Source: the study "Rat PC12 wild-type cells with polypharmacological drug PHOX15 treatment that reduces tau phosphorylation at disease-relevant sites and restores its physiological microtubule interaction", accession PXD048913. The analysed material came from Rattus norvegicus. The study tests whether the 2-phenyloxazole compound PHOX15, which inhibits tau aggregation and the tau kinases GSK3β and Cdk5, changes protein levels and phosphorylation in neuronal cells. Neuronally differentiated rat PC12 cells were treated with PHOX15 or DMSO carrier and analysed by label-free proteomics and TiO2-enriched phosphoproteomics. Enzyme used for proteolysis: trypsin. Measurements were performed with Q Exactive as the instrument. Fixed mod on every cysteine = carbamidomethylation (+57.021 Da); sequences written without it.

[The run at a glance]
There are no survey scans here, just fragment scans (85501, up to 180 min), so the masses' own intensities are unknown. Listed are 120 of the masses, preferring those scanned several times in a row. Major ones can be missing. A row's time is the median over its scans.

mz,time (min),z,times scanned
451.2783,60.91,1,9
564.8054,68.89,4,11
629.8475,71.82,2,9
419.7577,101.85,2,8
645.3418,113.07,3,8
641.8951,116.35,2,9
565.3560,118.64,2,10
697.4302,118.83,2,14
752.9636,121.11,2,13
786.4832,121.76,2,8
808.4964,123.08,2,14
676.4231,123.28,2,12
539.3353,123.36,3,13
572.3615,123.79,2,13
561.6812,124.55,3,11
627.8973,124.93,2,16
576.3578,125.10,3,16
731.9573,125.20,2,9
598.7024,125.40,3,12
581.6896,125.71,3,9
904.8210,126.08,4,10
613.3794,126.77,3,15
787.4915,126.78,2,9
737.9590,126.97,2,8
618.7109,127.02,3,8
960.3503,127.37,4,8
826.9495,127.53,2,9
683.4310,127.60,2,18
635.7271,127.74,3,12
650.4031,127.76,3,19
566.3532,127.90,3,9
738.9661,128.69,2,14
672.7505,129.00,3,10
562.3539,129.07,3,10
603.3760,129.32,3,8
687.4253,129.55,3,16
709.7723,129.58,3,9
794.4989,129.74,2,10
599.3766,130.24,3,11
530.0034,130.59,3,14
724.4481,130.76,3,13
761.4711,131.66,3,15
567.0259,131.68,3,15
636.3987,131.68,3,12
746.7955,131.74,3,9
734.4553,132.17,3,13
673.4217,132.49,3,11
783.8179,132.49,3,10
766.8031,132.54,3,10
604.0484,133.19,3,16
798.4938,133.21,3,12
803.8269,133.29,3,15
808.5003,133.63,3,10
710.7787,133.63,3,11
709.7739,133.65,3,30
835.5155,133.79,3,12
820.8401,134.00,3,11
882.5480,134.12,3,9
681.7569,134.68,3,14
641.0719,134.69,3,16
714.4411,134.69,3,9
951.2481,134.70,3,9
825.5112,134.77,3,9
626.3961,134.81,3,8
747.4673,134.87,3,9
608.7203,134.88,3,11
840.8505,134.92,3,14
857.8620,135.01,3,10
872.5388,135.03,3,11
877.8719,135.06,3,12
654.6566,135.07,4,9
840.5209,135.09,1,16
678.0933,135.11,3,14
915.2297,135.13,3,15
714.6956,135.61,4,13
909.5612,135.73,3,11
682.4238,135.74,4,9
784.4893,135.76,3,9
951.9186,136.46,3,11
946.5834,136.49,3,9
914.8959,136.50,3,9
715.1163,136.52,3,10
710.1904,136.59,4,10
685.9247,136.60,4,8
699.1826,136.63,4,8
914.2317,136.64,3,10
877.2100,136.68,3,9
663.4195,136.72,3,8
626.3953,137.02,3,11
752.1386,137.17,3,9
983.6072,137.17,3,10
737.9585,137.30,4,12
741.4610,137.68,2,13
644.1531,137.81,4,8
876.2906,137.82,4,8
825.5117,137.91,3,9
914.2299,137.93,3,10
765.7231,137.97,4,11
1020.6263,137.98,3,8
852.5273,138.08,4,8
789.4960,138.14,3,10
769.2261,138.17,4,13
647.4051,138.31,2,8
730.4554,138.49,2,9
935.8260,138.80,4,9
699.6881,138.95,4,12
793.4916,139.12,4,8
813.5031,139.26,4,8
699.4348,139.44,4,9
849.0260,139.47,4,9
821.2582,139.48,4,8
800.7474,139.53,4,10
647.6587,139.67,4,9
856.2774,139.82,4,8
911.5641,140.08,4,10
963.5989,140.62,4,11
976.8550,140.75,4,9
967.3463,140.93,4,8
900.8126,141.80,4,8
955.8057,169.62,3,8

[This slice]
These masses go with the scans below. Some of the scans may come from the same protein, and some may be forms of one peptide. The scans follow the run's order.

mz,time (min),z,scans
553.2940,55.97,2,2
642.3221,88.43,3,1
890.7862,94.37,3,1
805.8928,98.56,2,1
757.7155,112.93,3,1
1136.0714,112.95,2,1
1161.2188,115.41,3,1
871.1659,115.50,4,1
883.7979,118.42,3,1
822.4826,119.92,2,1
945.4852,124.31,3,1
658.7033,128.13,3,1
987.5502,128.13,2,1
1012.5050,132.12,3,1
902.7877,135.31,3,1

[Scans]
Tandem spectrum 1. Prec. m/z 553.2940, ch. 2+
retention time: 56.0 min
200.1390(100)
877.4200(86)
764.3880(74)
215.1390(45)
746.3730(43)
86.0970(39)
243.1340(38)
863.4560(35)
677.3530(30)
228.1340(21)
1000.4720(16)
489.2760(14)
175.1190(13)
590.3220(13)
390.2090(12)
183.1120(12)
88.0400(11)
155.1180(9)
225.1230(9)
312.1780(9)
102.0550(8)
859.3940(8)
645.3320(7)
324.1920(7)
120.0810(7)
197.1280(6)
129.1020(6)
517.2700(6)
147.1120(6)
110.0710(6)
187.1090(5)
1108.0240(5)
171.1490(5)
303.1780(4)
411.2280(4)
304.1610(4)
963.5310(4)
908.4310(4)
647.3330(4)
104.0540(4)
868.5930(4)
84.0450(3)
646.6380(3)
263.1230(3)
First choice: ELVSSTVSGAR (99%)
Protein: Perilipin (Plin3, A0A8I6A147)
Matched peaks: y8 at 764.3880, a2 at 215.1390, y8-H2O at 746.3730, Imm-L/I at 86.0970, b2 at 243.1340, y9 at 863.4560, y7 at 677.3530, y5 at 489.2760, y1 at 175.1190, y6 at 590.3220, y4 at 390.2090, b2-H2O at 225.1230, a1 at 102.0550, b3-H2O at 324.1920, internal VS at 187.1090, y3 at 303.1780, b4-H2O at 411.2280, Imm-E-H2O at 84.0450

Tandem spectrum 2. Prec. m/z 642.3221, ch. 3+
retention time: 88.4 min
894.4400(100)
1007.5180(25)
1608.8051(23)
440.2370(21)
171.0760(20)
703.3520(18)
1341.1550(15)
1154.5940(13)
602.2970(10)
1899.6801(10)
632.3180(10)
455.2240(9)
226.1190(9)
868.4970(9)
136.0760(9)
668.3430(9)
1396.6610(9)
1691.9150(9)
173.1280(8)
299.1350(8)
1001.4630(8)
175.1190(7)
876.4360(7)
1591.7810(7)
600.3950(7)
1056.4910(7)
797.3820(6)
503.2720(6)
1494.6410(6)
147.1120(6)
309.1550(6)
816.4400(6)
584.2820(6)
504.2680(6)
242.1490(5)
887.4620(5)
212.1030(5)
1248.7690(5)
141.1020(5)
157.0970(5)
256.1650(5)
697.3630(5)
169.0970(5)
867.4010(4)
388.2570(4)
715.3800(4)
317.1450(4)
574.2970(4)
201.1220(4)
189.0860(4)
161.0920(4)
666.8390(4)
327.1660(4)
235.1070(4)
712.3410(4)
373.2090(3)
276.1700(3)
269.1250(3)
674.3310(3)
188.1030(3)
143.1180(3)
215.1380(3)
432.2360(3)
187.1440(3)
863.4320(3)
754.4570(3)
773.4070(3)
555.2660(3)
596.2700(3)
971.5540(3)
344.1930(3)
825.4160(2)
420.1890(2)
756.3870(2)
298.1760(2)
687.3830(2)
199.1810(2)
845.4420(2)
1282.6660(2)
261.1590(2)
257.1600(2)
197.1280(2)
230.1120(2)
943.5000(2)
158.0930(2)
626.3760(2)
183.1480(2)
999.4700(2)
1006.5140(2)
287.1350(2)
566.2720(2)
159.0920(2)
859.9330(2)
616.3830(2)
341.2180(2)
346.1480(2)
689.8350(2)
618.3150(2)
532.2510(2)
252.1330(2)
First choice: STQPAGTQFLPELDHQR (99%)
Protein: PAXX, non-homologous end joining factor (Paxx, A0A0G2QC22)
Matched peaks: y7 at 894.4400, y8 at 1007.5180, y14 at 1608.8051, y3 at 440.2370, b2-H2O at 171.0760, y9 at 1154.5940, internal PAGTQF at 602.2970, internal PAGTQ at 455.2240, internal QP at 226.1190, y5 at 668.3430, b3-H2O at 299.1350, y1 at 175.1190, y7-H2O at 876.4360, y14-NH3 at 1591.7810, y6 at 797.3820, internal TQP-H2O at 309.1550, y8^2 at 504.2680, internal TQ-H2O at 212.1030, internal PA-CO at 141.1020, internal PA at 169.0970, b16-NH3^2 at 867.4010, b3 at 317.1450, b2 at 189.0860, a2 at 161.0920, internal TQP at 327.1660, y12-NH3^2 at 712.3410, y4-H2O^2 at 269.1250, y4 at 555.2660, y13^2 at 756.3870, y10 at 1282.6660, internal FL at 261.1590, internal TQ at 230.1120, y1-NH3 at 158.0930, internal GTQ at 287.1350, y15-H2O^2 at 859.9330

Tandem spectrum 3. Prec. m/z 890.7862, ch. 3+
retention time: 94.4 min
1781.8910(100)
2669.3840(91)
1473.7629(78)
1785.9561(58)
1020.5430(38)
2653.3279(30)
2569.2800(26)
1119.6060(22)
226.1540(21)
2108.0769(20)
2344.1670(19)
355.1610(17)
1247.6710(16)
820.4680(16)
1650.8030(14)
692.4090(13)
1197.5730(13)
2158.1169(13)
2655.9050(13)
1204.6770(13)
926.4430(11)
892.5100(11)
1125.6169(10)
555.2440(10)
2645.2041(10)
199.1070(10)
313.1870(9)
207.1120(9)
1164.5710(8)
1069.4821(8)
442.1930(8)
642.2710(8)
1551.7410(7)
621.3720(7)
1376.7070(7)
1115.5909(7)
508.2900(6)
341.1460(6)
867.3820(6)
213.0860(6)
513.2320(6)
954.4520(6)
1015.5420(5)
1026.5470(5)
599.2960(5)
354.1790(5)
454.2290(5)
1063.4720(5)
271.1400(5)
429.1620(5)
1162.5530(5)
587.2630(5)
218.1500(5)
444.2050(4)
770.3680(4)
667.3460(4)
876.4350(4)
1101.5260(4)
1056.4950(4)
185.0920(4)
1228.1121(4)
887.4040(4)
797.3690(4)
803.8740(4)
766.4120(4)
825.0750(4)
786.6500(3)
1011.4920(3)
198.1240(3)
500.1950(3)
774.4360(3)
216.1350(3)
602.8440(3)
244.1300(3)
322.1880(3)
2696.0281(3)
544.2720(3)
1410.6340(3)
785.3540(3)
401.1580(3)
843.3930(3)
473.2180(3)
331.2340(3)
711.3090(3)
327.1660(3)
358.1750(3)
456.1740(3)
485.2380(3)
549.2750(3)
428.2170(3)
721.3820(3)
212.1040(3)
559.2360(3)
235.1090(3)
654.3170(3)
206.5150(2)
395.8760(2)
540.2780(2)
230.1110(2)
First choice: TPQDAEKDPSKPEQVEAQALSVFR (99%)
Protein: Perilipin (Plin3, A0A8I6A147)
Matched peaks: y13 at 1473.7629, y16 at 1785.9561, y9 at 1020.5430, y23 at 2569.2800, y10 at 1119.6060, internal KP at 226.1540, y21 at 2344.1670, internal PEQ at 355.1610, y11 at 1247.6710, y7 at 820.4680, b15 at 1650.8030, y6 at 692.4090, b11 at 1197.5730, y19 at 2158.1169, b2 at 199.1070, internal PSK at 313.1870, b10 at 1069.4821, b4 at 442.1930, b6 at 642.2710, b14 at 1551.7410, y5 at 621.3720, y12 at 1376.7070, y4 at 508.2900, internal PQD at 341.1460, b8-H2O at 867.3820, internal DP at 213.0860, b5 at 513.2320, b11^2 at 599.2960, internal PEQV at 454.2290, internal AQA at 271.1400, b7 at 770.3680, internal PS at 185.0920, y22-NH3^2 at 1228.1121, internal SK-H2O at 198.1240, internal SK at 216.1350, internal KD at 244.1300, y2 at 322.1880, b3 at 327.1660, a5 at 485.2380, internal KDPS at 428.2170

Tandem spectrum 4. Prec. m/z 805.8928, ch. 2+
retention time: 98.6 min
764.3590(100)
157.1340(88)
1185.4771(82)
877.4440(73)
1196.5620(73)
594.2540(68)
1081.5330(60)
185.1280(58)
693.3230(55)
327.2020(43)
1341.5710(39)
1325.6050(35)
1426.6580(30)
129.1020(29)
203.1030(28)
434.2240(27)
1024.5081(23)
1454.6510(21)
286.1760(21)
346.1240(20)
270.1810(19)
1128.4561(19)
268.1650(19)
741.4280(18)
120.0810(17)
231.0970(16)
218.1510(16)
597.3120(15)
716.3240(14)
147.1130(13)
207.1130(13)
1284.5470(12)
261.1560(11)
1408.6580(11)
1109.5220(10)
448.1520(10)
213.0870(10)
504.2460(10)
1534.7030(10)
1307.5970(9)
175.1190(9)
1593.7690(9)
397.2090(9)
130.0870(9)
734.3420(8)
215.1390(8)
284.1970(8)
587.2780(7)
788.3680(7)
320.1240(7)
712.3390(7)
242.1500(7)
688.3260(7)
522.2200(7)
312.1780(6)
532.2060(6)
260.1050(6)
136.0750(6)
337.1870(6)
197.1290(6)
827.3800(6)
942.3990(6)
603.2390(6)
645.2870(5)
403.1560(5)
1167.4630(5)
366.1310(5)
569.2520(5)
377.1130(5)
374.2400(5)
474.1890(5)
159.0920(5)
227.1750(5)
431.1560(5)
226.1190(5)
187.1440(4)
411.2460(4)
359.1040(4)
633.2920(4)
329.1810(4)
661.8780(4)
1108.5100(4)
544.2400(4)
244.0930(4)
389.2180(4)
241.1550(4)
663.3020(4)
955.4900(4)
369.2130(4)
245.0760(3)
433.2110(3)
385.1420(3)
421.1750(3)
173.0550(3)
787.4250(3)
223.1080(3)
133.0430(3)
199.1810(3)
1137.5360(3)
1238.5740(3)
First choice: ALTEDGFLAVCSEAK (99%)
Protein: Asparagine synthetase [glutamine-hydrolyzing] (Asns, P49088)
Matched peaks: y7 at 764.3590, a2 at 157.1340, y8 at 877.4440, y11 at 1196.5620, y5 at 594.2540, y10 at 1081.5330, b2 at 185.1280, y6 at 693.3230, y12 at 1325.6050, y13 at 1426.6580, y1-H2O at 129.1020, internal TE-CO at 203.1030, y4 at 434.2240, y9 at 1024.5081, b3 at 286.1760, internal TED at 346.1240, b3-H2O at 268.1650, Imm-F at 120.0810, internal TE at 231.0970, y2 at 218.1510, b7-H2O at 716.3240, y1 at 147.1130, internal CSEA at 448.1520, internal TE-H2O at 213.0870, y9-NH3^2 at 504.2460, y12-H2O at 1307.5970, b4-H2O at 397.2090, y1-NH3 at 130.0870, b7 at 734.3420, internal LT at 215.1390, internal LAV at 284.1970, internal DGF at 320.1240, internal VC at 260.1050, internal LT-H2O at 197.1290, b6-H2O at 569.2520, internal CSE at 377.1130, internal LT-CO at 187.1440, internal CSE-H2O at 359.1040, y3-H2O at 329.1810, internal GFLA at 389.2180, y12^2 at 663.3020, internal ED at 245.0760, internal DGFL at 433.2110, internal DG at 173.0550, Imm-C(cam) at 133.0430

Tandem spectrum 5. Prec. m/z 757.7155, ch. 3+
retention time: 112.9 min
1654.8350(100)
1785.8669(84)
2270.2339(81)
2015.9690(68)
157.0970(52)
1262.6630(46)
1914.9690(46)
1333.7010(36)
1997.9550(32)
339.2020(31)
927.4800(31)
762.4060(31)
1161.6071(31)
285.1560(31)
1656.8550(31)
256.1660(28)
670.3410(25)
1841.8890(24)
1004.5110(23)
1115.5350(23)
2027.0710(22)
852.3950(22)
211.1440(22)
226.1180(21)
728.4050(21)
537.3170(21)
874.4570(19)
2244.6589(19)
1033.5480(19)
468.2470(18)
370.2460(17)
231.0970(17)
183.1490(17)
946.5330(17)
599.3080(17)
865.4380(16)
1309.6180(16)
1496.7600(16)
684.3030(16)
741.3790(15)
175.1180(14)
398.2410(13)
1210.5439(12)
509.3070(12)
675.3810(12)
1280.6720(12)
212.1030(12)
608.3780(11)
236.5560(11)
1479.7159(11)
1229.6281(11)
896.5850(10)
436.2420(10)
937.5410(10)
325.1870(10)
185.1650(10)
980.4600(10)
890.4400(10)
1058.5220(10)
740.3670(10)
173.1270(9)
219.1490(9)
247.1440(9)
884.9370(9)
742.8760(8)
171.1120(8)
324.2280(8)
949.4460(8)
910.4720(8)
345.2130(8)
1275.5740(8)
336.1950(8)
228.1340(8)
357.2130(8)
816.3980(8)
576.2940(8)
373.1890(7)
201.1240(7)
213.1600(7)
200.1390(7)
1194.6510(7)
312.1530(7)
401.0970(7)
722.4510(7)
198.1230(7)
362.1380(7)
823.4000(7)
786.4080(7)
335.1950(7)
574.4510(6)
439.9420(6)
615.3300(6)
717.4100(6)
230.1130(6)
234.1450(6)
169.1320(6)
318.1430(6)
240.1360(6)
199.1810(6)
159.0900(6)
First choice: VANLPLISSTCGMVSAAYTSTK (99%)
Protein: Perilipin (Plin3, A0A8I6A147)
Matched peaks: b17-H2O at 1654.8350, y9 at 927.4800, b3 at 285.1560, y6 at 670.3410, y11 at 1115.5350, a4 at 370.2460, y5 at 599.3080, y7 at 741.3790, b4 at 398.2410, b6 at 608.3780, y4 at 436.2420, y10 at 1058.5220, b2 at 171.1120, y12 at 1275.5740, y3 at 335.1950

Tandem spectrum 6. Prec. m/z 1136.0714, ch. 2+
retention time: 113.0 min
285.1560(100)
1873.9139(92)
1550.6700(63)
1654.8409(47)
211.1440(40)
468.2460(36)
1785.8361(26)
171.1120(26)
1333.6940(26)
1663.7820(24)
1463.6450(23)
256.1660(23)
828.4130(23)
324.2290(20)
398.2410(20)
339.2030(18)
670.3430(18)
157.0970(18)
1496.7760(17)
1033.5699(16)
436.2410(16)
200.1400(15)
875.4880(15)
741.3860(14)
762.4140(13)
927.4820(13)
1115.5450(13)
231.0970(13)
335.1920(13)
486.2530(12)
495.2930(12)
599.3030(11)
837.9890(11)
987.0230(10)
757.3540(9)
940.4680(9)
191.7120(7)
Same neutral mass as scan 5, at another charge and at about the same time. Recurring here: scan 5's b4, y3, y4, y5, y6, y7, y9 and y11.
First choice: VANLPLISSTCGMVSAAYTSTK (99%)
Protein: Perilipin (Plin3, A0A8I6A147)
Matched peaks: b3 at 285.1560, y18 at 1873.9139, y15 at 1550.6700, b17-H2O at 1654.8409, internal LP at 211.1440, b2 at 171.1120, y16 at 1663.7820, y14 at 1463.6450, y8 at 828.4130, internal LPL at 324.2290, b4 at 398.2410, y6 at 670.3430, y4 at 436.2410, y7 at 741.3860, y9 at 927.4820, y11 at 1115.5450, y3 at 335.1920, b5 at 495.2930, y5 at 599.3030

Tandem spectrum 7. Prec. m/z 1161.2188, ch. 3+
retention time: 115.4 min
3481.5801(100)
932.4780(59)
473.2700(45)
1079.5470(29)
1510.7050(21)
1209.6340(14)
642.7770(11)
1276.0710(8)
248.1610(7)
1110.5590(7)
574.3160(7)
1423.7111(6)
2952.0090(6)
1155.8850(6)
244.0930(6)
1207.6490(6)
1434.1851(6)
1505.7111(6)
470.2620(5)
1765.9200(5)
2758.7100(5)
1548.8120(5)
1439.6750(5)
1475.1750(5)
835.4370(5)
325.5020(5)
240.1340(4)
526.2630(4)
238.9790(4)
First choice: ILQDFVEHQVDDAMMSEASQKFPFNTPQTK (90%)
Protein: Asparagine synthetase [glutamine-hydrolyzing] (Asns, P49088)
Matched peaks: y8 at 932.4780, y4 at 473.2700, y9 at 1079.5470, b13 at 1510.7050, b10 at 1209.6340, y2 at 248.1610, b9 at 1110.5590, y5 at 574.3160, internal QD at 244.0930, y10 at 1207.6490, b4 at 470.2620, b12 at 1439.6750, y7 at 835.4370

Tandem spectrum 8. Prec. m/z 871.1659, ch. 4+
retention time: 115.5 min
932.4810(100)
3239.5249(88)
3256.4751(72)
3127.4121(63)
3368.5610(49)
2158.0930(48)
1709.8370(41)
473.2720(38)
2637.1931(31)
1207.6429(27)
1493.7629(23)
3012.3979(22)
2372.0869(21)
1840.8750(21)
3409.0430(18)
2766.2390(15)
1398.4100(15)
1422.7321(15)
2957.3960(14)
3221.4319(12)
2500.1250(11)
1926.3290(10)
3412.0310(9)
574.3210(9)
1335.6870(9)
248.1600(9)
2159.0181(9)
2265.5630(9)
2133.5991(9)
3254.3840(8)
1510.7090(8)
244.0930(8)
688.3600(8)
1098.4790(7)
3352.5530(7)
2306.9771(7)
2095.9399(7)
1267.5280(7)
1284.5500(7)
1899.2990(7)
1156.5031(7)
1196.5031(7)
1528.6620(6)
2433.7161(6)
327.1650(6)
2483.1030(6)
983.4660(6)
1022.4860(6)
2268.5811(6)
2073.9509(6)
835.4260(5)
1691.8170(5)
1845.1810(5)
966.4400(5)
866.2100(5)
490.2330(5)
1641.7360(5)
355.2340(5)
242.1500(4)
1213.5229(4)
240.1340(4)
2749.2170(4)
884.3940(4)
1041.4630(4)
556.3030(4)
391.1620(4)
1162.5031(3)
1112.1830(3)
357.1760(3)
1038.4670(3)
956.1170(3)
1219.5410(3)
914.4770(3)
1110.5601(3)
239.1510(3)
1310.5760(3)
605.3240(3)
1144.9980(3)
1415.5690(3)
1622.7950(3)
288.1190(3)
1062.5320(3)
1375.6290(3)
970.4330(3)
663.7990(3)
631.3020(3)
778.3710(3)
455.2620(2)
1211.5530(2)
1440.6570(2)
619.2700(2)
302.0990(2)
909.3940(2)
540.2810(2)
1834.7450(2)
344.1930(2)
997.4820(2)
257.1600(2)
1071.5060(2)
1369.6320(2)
The same neutral mass as scan 7, in a different charge state and at about the same time. Shared peaks include that scan's b9, b13, y2, y4, y5, y7, y8 and y10.
First choice: ILQDFVEHQVDDAMMSEASQKFPFNTPQTK (99%)
Protein: Asparagine synthetase [glutamine-hydrolyzing] (Asns, P49088)
Matched peaks: y8 at 932.4810, y27 at 3127.4121, y29 at 3368.5610, y15 at 1709.8370, y4 at 473.2720, y23 at 2637.1931, y10 at 1207.6429, y13 at 1493.7629, y26 at 3012.3979, y21 at 2372.0869, y16 at 1840.8750, y24 at 2766.2390, y12 at 1422.7321, y22 at 2500.1250, y5 at 574.3210, y11 at 1335.6870, y2 at 248.1600, b13 at 1510.7090, internal QD at 244.0930, y6 at 688.3600, internal TPQ at 327.1650, y22-NH3 at 2483.1030, y7 at 835.4260, y15-H2O at 1691.8170, b14 at 1641.7360, b3 at 355.2340, internal LQ at 242.1500, y24-NH3 at 2749.2170, y5-H2O at 556.3030, internal QDF at 391.1620, internal LQD at 357.1760, y8-H2O at 914.4770, b9 at 1110.5601, y23-NH3^2 at 1310.5760, b10^2 at 605.3240, y14 at 1622.7950, internal SEA at 288.1190, y9-NH3 at 1062.5320, y4-H2O at 455.2620, internal DDA at 302.0990, y9^2 at 540.2810, internal SQK at 344.1930, internal QK at 257.1600

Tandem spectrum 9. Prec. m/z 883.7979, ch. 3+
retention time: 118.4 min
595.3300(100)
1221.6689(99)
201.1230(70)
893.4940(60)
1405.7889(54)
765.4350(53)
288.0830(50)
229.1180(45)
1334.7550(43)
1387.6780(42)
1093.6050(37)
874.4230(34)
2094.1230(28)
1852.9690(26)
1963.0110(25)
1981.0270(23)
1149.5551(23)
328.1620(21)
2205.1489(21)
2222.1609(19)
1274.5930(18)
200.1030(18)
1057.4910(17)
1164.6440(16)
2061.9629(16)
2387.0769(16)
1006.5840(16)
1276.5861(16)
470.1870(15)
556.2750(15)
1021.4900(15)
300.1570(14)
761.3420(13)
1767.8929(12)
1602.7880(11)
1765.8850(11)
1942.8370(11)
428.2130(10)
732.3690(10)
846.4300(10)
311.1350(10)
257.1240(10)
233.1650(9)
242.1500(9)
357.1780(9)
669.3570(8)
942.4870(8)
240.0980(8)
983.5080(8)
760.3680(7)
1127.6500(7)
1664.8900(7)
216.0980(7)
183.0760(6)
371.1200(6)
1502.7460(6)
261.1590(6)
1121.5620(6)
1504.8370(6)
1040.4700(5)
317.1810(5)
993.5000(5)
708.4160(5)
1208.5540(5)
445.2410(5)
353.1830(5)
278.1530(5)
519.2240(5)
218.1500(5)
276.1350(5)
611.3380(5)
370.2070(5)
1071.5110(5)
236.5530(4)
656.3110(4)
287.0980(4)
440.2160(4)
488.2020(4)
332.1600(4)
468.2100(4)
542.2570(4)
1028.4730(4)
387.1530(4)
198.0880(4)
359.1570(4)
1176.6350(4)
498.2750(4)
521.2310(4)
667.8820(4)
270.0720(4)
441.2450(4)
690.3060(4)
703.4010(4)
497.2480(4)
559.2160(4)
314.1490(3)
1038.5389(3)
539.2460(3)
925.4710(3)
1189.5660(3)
First choice: DIAQQLQSTCVALGASIQGLPSHVR (99%)
Protein: Perilipin (Plin3, A0A8I6A147)
Matched peaks: y5 at 595.3300, y12 at 1221.6689, a2 at 201.1230, y8 at 893.4940, y14 at 1405.7889, y7 at 765.4350, b2 at 229.1180, y13 at 1334.7550, y10 at 1093.6050, y20 at 2094.1230, y18 at 1852.9690, y19-H2O at 1963.0110, y19 at 1981.0270, internal AQQ at 328.1620, y21-NH3 at 2205.1489, y21 at 2222.1609, internal AQ at 200.1030, y11 at 1164.6440, y9 at 1006.5840, b5 at 556.2750, b3 at 300.1570, b4 at 428.2130, internal QQ at 257.1240, internal QL at 242.1500, b6 at 669.3570, y16 at 1664.8900, internal QS at 216.0980, y6 at 708.4160, y12^2 at 611.3380, internal QQL at 370.2070, internal QS-H2O at 198.0880, y4 at 498.2750, y13^2 at 667.8820, internal IAQQ at 441.2450, y14^2 at 703.4010, b5-NH3 at 539.2460
Probably co-isolated: DGDVTVTNDGATILSMMDVDHQIAK, 3+, precursor 882.75. Ions: y2 at 218.1500, b3 at 288.0830, b4 at 387.1530, b5 at 488.2020, y8 at 925.4710, y11 at 1274.5930, y12 at 1387.6780

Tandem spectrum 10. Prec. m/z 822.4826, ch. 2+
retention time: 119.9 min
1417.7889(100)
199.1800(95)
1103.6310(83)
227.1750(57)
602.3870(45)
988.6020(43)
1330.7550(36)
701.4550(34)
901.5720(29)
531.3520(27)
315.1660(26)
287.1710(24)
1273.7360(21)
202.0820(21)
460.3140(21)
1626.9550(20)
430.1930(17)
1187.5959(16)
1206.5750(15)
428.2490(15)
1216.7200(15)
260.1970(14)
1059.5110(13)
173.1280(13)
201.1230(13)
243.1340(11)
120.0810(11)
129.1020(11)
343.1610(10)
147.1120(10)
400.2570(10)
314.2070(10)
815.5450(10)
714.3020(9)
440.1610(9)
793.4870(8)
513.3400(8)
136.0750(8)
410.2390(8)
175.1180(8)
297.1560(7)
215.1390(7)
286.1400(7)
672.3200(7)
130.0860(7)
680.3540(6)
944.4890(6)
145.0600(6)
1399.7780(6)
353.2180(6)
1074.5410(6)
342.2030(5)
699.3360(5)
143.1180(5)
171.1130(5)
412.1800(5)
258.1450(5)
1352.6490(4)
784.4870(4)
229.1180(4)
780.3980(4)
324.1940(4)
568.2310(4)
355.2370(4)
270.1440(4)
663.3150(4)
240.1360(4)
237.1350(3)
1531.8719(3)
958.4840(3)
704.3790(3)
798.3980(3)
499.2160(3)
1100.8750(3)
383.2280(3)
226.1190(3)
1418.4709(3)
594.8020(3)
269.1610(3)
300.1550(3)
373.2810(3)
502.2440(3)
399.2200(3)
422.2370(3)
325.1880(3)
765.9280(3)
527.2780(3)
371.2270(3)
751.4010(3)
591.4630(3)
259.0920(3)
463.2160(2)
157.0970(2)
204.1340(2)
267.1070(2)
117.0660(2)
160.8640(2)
First choice: LLSGGLDSSLVAASLLK (99%)
Protein: Asparagine synthetase [glutamine-hydrolyzing] (Asns, P49088)
Matched peaks: y15 at 1417.7889, a2 at 199.1800, y11 at 1103.6310, b2 at 227.1750, y6 at 602.3870, y10 at 988.6020, y14 at 1330.7550, y7 at 701.4550, y9 at 901.5720, y5 at 531.3520, internal LSGG at 315.1660, y13 at 1273.7360, internal SGG at 202.0820, y4 at 460.3140, b5 at 428.2490, y12 at 1216.7200, y2 at 260.1970, internal LS-CO at 173.1280, internal LS at 201.1230, y1-H2O at 129.1020, internal GGLD at 343.1610, y1 at 147.1120, a5 at 400.2570, b3 at 314.2070, y5-H2O at 513.3400, b5-H2O at 410.2390, internal GLD at 286.1400, y1-NH3 at 130.0860, internal SG at 145.0600, y15-H2O at 1399.7780, b4-H2O at 353.2180, internal GL-CO at 143.1180, internal GL at 171.1130, internal LSG at 258.1450, internal LD at 229.1180, internal LSG-H2O at 240.1360, y3 at 373.2810, b4 at 371.2270, internal SG-CO at 117.0660

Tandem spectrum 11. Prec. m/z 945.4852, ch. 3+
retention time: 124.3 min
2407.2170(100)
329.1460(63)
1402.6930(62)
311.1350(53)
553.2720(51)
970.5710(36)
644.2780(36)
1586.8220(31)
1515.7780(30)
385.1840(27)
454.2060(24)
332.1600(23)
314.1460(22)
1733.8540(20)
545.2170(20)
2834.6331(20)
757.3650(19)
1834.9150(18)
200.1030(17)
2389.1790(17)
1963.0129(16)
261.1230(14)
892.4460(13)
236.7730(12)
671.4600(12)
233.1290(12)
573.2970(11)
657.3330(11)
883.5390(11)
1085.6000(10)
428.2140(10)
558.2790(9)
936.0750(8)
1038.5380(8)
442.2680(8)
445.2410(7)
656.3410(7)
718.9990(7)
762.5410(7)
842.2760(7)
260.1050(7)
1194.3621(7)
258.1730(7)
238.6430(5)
First choice: EAQVPYALQTFAIGMEDSPDLLAARK (90%)
Protein: Asparagine synthetase [glutamine-hydrolyzing] (Asns, P49088)
Matched peaks: y22 at 2407.2170, b3 at 329.1460, y13 at 1402.6930, b3-H2O at 311.1350, y9 at 970.5710, y15 at 1586.8220, y14 at 1515.7780, internal PYA at 332.1600, y17 at 1834.9150, internal AQ at 200.1030, y22-H2O at 2389.1790, y18 at 1963.0129, internal PY at 261.1230, y6 at 671.4600, internal PY-CO at 233.1290, y8 at 883.5390, y10 at 1085.6000, b4 at 428.2140, y19^2 at 1038.5380, y8^2 at 442.2680

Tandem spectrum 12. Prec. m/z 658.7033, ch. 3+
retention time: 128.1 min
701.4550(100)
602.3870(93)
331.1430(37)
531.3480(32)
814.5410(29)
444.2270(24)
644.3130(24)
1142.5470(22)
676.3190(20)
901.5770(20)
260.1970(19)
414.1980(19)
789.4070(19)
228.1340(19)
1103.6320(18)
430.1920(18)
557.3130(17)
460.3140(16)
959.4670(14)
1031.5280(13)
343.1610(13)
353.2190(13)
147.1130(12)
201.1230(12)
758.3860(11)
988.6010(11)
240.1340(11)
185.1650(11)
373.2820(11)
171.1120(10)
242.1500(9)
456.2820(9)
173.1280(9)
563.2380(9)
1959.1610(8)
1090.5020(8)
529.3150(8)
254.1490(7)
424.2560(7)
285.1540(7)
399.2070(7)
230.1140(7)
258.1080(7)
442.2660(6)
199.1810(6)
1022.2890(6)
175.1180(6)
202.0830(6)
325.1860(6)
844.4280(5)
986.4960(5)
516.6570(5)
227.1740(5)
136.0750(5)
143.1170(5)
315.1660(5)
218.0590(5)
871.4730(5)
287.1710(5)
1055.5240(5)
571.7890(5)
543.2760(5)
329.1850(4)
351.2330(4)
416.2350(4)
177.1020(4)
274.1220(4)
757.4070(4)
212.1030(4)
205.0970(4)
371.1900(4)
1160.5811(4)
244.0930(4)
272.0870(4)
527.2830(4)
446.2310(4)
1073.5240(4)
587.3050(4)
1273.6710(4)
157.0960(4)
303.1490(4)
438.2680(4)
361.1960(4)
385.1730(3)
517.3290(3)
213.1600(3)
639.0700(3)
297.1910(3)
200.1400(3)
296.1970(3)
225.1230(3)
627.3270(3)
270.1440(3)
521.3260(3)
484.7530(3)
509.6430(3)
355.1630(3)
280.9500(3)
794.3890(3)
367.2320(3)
Relative to scan 10, this peptide measures about 330.14 Da heavier. Shared peaks include that scan's y3, y4, y5, y6, y7, y9, y10 and y11. Moved by the same mass: that scan's b2 to 557.3130 (b5 here), b5 to 758.3860 (b8 here).
First choice: IGCLLSGGLDSSLVAASLLK (99%)
Protein: Asparagine synthetase [glutamine-hydrolyzing] (Asns, P49088)
Matched peaks: y7 at 701.4550, y6 at 602.3870, b3 at 331.1430, y5 at 531.3480, y8 at 814.5410, b4 at 444.2270, b12-H2O at 1142.5470, y9 at 901.5770, y2 at 260.1970, internal GGL at 228.1340, y11 at 1103.6320, b5 at 557.3130, y4 at 460.3140, internal GGLD at 343.1610, y1 at 147.1130, internal LS at 201.1230, b8 at 758.3860, y10 at 988.6010, internal LV-CO at 185.1650, y3 at 373.2820, b2 at 171.1120, internal VAA at 242.1500, internal LS-CO at 173.1280, a5 at 529.3150, internal AAS at 230.1140, internal LL-CO at 199.1810, internal SGG at 202.0830, b10 at 986.4960, internal LL at 227.1740, a2 at 143.1170, internal LSGG at 315.1660, internal GC at 218.0590, b9 at 871.4730, b11-H2O at 1055.5240, internal VAAS at 329.1850, y7^2 at 351.2330, a4 at 416.2350, internal CL at 274.1220, internal AAS-H2O at 212.1030, b11 at 1073.5240, a3 at 303.1490, internal LV at 213.1600

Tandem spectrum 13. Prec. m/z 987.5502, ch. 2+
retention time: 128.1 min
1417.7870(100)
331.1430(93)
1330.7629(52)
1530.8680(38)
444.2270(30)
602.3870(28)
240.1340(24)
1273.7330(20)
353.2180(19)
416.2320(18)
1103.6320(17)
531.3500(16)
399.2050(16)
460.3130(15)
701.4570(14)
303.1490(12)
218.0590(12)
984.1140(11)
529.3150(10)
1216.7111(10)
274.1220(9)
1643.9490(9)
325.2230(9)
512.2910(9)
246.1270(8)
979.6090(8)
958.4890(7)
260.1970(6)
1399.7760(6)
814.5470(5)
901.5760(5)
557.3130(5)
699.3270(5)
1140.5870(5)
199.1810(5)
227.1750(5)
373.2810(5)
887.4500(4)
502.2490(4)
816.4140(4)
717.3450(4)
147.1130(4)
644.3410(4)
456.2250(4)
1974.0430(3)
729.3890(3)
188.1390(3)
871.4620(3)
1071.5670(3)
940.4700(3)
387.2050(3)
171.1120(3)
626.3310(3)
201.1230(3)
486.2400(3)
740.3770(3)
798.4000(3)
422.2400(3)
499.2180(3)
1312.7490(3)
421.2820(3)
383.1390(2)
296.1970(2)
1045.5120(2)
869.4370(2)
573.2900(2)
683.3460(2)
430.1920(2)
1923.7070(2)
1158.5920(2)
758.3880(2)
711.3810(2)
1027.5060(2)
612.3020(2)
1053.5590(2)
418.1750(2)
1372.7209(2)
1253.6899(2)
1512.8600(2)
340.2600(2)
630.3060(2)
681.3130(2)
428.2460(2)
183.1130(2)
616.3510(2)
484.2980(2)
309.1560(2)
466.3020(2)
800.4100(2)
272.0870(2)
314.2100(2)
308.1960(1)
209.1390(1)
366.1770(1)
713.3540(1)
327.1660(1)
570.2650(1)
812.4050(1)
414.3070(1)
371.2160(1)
Same neutral mass as scan 12, in a different charge state and at about the same time. Recurring here: that scan's y3, y4, y5, y6, y7, y8, y9 and y11.
First choice: IGCLLSGGLDSSLVAASLLK (99%)
Protein: Asparagine synthetase [glutamine-hydrolyzing] (Asns, P49088)
Matched peaks: y15 at 1417.7870, b3 at 331.1430, y14 at 1330.7629, y16 at 1530.8680, b4 at 444.2270, y6 at 602.3870, y13 at 1273.7330, a4 at 416.2320, y11 at 1103.6320, y5 at 531.3500, y4 at 460.3130, y7 at 701.4570, a3 at 303.1490, internal GC at 218.0590, a5 at 529.3150, y12 at 1216.7111, internal CL at 274.1220, y17 at 1643.9490, internal CL-CO at 246.1270, y2 at 260.1970, y15-H2O at 1399.7760, y8 at 814.5470, y9 at 901.5760, b5 at 557.3130, internal LL-CO at 199.1810, internal LL at 227.1750, y3 at 373.2810, y1 at 147.1130, b6 at 644.3410, b9 at 871.4620, internal CLL at 387.2050, b2 at 171.1120, b6-H2O at 626.3310, internal LS at 201.1230, b8-H2O at 740.3770, y14-H2O at 1312.7490, internal LLS-H2O at 296.1970, b7-H2O at 683.3460, b8 at 758.3880, b14 at 1372.7209, y16-H2O at 1512.8600, internal LS-H2O at 183.1130, a6 at 616.3510, internal LLS at 314.2100

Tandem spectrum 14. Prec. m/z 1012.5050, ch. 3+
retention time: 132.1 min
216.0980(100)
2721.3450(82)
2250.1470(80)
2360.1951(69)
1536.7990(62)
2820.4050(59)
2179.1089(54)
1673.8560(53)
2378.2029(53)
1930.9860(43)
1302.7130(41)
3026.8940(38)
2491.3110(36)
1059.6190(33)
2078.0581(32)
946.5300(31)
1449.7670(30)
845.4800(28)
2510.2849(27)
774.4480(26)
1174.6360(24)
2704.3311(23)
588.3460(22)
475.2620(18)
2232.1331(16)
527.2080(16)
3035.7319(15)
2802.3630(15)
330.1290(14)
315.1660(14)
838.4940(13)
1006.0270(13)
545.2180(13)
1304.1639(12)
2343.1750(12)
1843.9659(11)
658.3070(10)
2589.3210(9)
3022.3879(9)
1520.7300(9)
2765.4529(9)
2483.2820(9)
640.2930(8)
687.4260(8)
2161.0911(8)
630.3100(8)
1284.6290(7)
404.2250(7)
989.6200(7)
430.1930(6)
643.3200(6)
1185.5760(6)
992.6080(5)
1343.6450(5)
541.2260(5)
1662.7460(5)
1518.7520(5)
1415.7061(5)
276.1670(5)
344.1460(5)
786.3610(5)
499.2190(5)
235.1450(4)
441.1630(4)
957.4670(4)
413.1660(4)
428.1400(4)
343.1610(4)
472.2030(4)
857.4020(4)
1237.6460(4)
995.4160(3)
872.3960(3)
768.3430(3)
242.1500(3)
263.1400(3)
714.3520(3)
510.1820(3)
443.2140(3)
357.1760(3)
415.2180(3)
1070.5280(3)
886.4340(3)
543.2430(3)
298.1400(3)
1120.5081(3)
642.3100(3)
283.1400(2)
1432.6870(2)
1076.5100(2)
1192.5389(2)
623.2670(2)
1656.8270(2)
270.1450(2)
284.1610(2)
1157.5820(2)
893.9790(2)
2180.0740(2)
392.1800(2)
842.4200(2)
First choice: SQVDDLQATFSGIHSFQDLTASVLAQTR (99%)
Protein: Perilipin (Plin3, A0A8I6A147)
Matched peaks: b2 at 216.0980, y25 at 2721.3450, y21 at 2250.1470, y22-H2O at 2360.1951, y14 at 1536.7990, y26 at 2820.4050, y20 at 2179.1089, y15 at 1673.8560, y22 at 2378.2029, y18 at 1930.9860, y12 at 1302.7130, y23 at 2491.3110, y10 at 1059.6190, y19 at 2078.0581, y9 at 946.5300, y13 at 1449.7670, y8 at 845.4800, y7 at 774.4480, y11 at 1174.6360, y25-NH3 at 2704.3311, y5 at 588.3460, y4 at 475.2620, y21-H2O at 2232.1331, b5-H2O at 527.2080, internal VDD at 330.1290, b3 at 315.1660, b5 at 545.2180, y17 at 1843.9659, b6 at 658.3070, y24-NH3 at 2589.3210, b6-H2O at 640.2930, y20-H2O at 2161.0911, a6 at 630.3100, y3 at 404.2250, b4 at 430.1930, y2 at 276.1670, internal DDL at 344.1460, b7 at 786.3610, b4-NH3 at 413.1660, internal QVD at 343.1610, internal DDLQ at 472.2030, b8 at 857.4020, y23-NH3^2 at 1237.6460, b7-H2O at 768.3430, internal LQ at 242.1500, internal VDDL at 443.2140, internal DLQ at 357.1760, b3-NH3 at 298.1400, b11 at 1192.5389, y15-NH3 at 1656.8270, y16^2 at 893.9790

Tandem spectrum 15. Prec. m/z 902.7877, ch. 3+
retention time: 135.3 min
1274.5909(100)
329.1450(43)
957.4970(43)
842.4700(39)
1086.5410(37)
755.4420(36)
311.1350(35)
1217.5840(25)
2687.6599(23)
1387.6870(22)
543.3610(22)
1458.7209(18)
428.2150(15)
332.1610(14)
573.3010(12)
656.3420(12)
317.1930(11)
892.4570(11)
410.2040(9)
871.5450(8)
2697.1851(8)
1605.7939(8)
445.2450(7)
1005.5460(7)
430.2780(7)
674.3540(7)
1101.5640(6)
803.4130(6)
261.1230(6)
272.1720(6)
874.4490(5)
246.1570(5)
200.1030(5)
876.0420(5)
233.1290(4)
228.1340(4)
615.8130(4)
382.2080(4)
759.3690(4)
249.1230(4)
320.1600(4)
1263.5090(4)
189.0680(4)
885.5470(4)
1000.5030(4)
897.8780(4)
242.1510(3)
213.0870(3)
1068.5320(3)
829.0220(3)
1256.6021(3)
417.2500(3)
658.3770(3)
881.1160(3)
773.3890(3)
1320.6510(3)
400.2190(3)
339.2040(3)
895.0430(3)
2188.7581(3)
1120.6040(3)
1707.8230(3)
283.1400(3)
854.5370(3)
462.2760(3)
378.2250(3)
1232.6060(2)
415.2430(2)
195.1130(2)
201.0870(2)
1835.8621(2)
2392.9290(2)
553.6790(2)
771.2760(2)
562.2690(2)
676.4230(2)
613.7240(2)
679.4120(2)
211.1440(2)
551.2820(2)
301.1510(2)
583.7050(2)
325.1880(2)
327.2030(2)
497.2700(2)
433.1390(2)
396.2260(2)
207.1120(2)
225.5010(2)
Compared with scan 11, this peptide measures about 128.09 Da lighter. Recurring here: scan 11's b3 and b4. Shifted by that mass, divided by the ion's charge: scan 11's y6 to 543.3610 (y5 here), y8 to 755.4420 (y7 here), y8^2 to 378.2250 (y7^2 here), y9 to 842.4700 (y8 here), y10 to 957.4970 (y9 here).
First choice: EAQVPYALQTFAIGMEDSPDLLAAR (99%)
Protein: Asparagine synthetase [glutamine-hydrolyzing] (Asns, P49088)
Matched peaks: y12 at 1274.5909, b3 at 329.1450, y9 at 957.4970, y8 at 842.4700, y10 at 1086.5410, y7 at 755.4420, b3-H2O at 311.1350, y11 at 1217.5840, y13 at 1387.6870, y5 at 543.3610, y14 at 1458.7209, b4 at 428.2150, internal PYA at 332.1610, internal PYALQ at 573.3010, y3 at 317.1930, b4-H2O at 410.2040, y15 at 1605.7939, internal PYAL at 445.2450, y4 at 430.2780, internal PYALQT at 674.3540, b10 at 1101.5640, y15^2 at 803.4130, internal PY at 261.1230, y2 at 246.1570, internal AQ at 200.1030, internal PY-CO at 233.1290, internal QV at 228.1340, b7 at 759.3690, internal TF at 249.1230, internal TFA at 320.1600, internal GM at 189.0680, b9 at 1000.5030, internal LQ at 242.1510, internal PD at 213.0870, y10-H2O at 1068.5320, y12-H2O at 1256.6021, y6 at 658.3770, a4 at 400.2190, y7^2 at 378.2250, b2 at 201.0870, a3 at 301.1510, internal QVP at 325.1880, internal GMED at 433.1390, internal AQVP at 396.2260

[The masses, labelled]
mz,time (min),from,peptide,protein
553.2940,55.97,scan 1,ELVSSTVSGAR,Plin3
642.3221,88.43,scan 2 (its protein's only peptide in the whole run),STQPAGTQFLPELDHQR,Paxx (rests on one peptide)
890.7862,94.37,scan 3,TPQDAEKDPSKPEQVEAQALSVFR,Plin3
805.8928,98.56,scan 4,ALTEDGFLAVCSEAK,Asns
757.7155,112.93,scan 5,VANLPLISSTCGMVSAAYTSTK,Plin3
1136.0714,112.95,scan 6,VANLPLISSTCGMVSAAYTSTK,Plin3
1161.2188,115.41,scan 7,ILQDFVEHQVDDAMMSEASQKFPFNTPQTK,Asns
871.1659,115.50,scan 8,ILQDFVEHQVDDAMMSEASQKFPFNTPQTK,Asns
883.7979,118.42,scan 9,DIAQQLQSTCVALGASIQGLPSHVR,Plin3
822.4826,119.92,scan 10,LLSGGLDSSLVAASLLK,Asns
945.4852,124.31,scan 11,EAQVPYALQTFAIGMEDSPDLLAARK,Asns
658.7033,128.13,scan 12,IGCLLSGGLDSSLVAASLLK,Asns
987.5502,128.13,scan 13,IGCLLSGGLDSSLVAASLLK,Asns
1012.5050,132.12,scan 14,SQVDDLQATFSGIHSFQDLTASVLAQTR,Plin3
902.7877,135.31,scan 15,EAQVPYALQTFAIGMEDSPDLLAAR,Asns

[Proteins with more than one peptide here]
- Scans 1, 3, 5, 6, 9 and 14: 5 peptides of Perilipin (Plin3, A0A8I6A147). These scans cover residues 35-56, 129-139, 318-366 and 374-401 of its 443 residues.
- Scans 4, 7, 8, 10, 11, 12, 13 and 15: 6 peptides of Asparagine synthetase [glutamine-hydrolyzing] (Asns, P49088). These scans cover residues 148-162, 253-272, 276-301 and 484-513 of its 561 residues.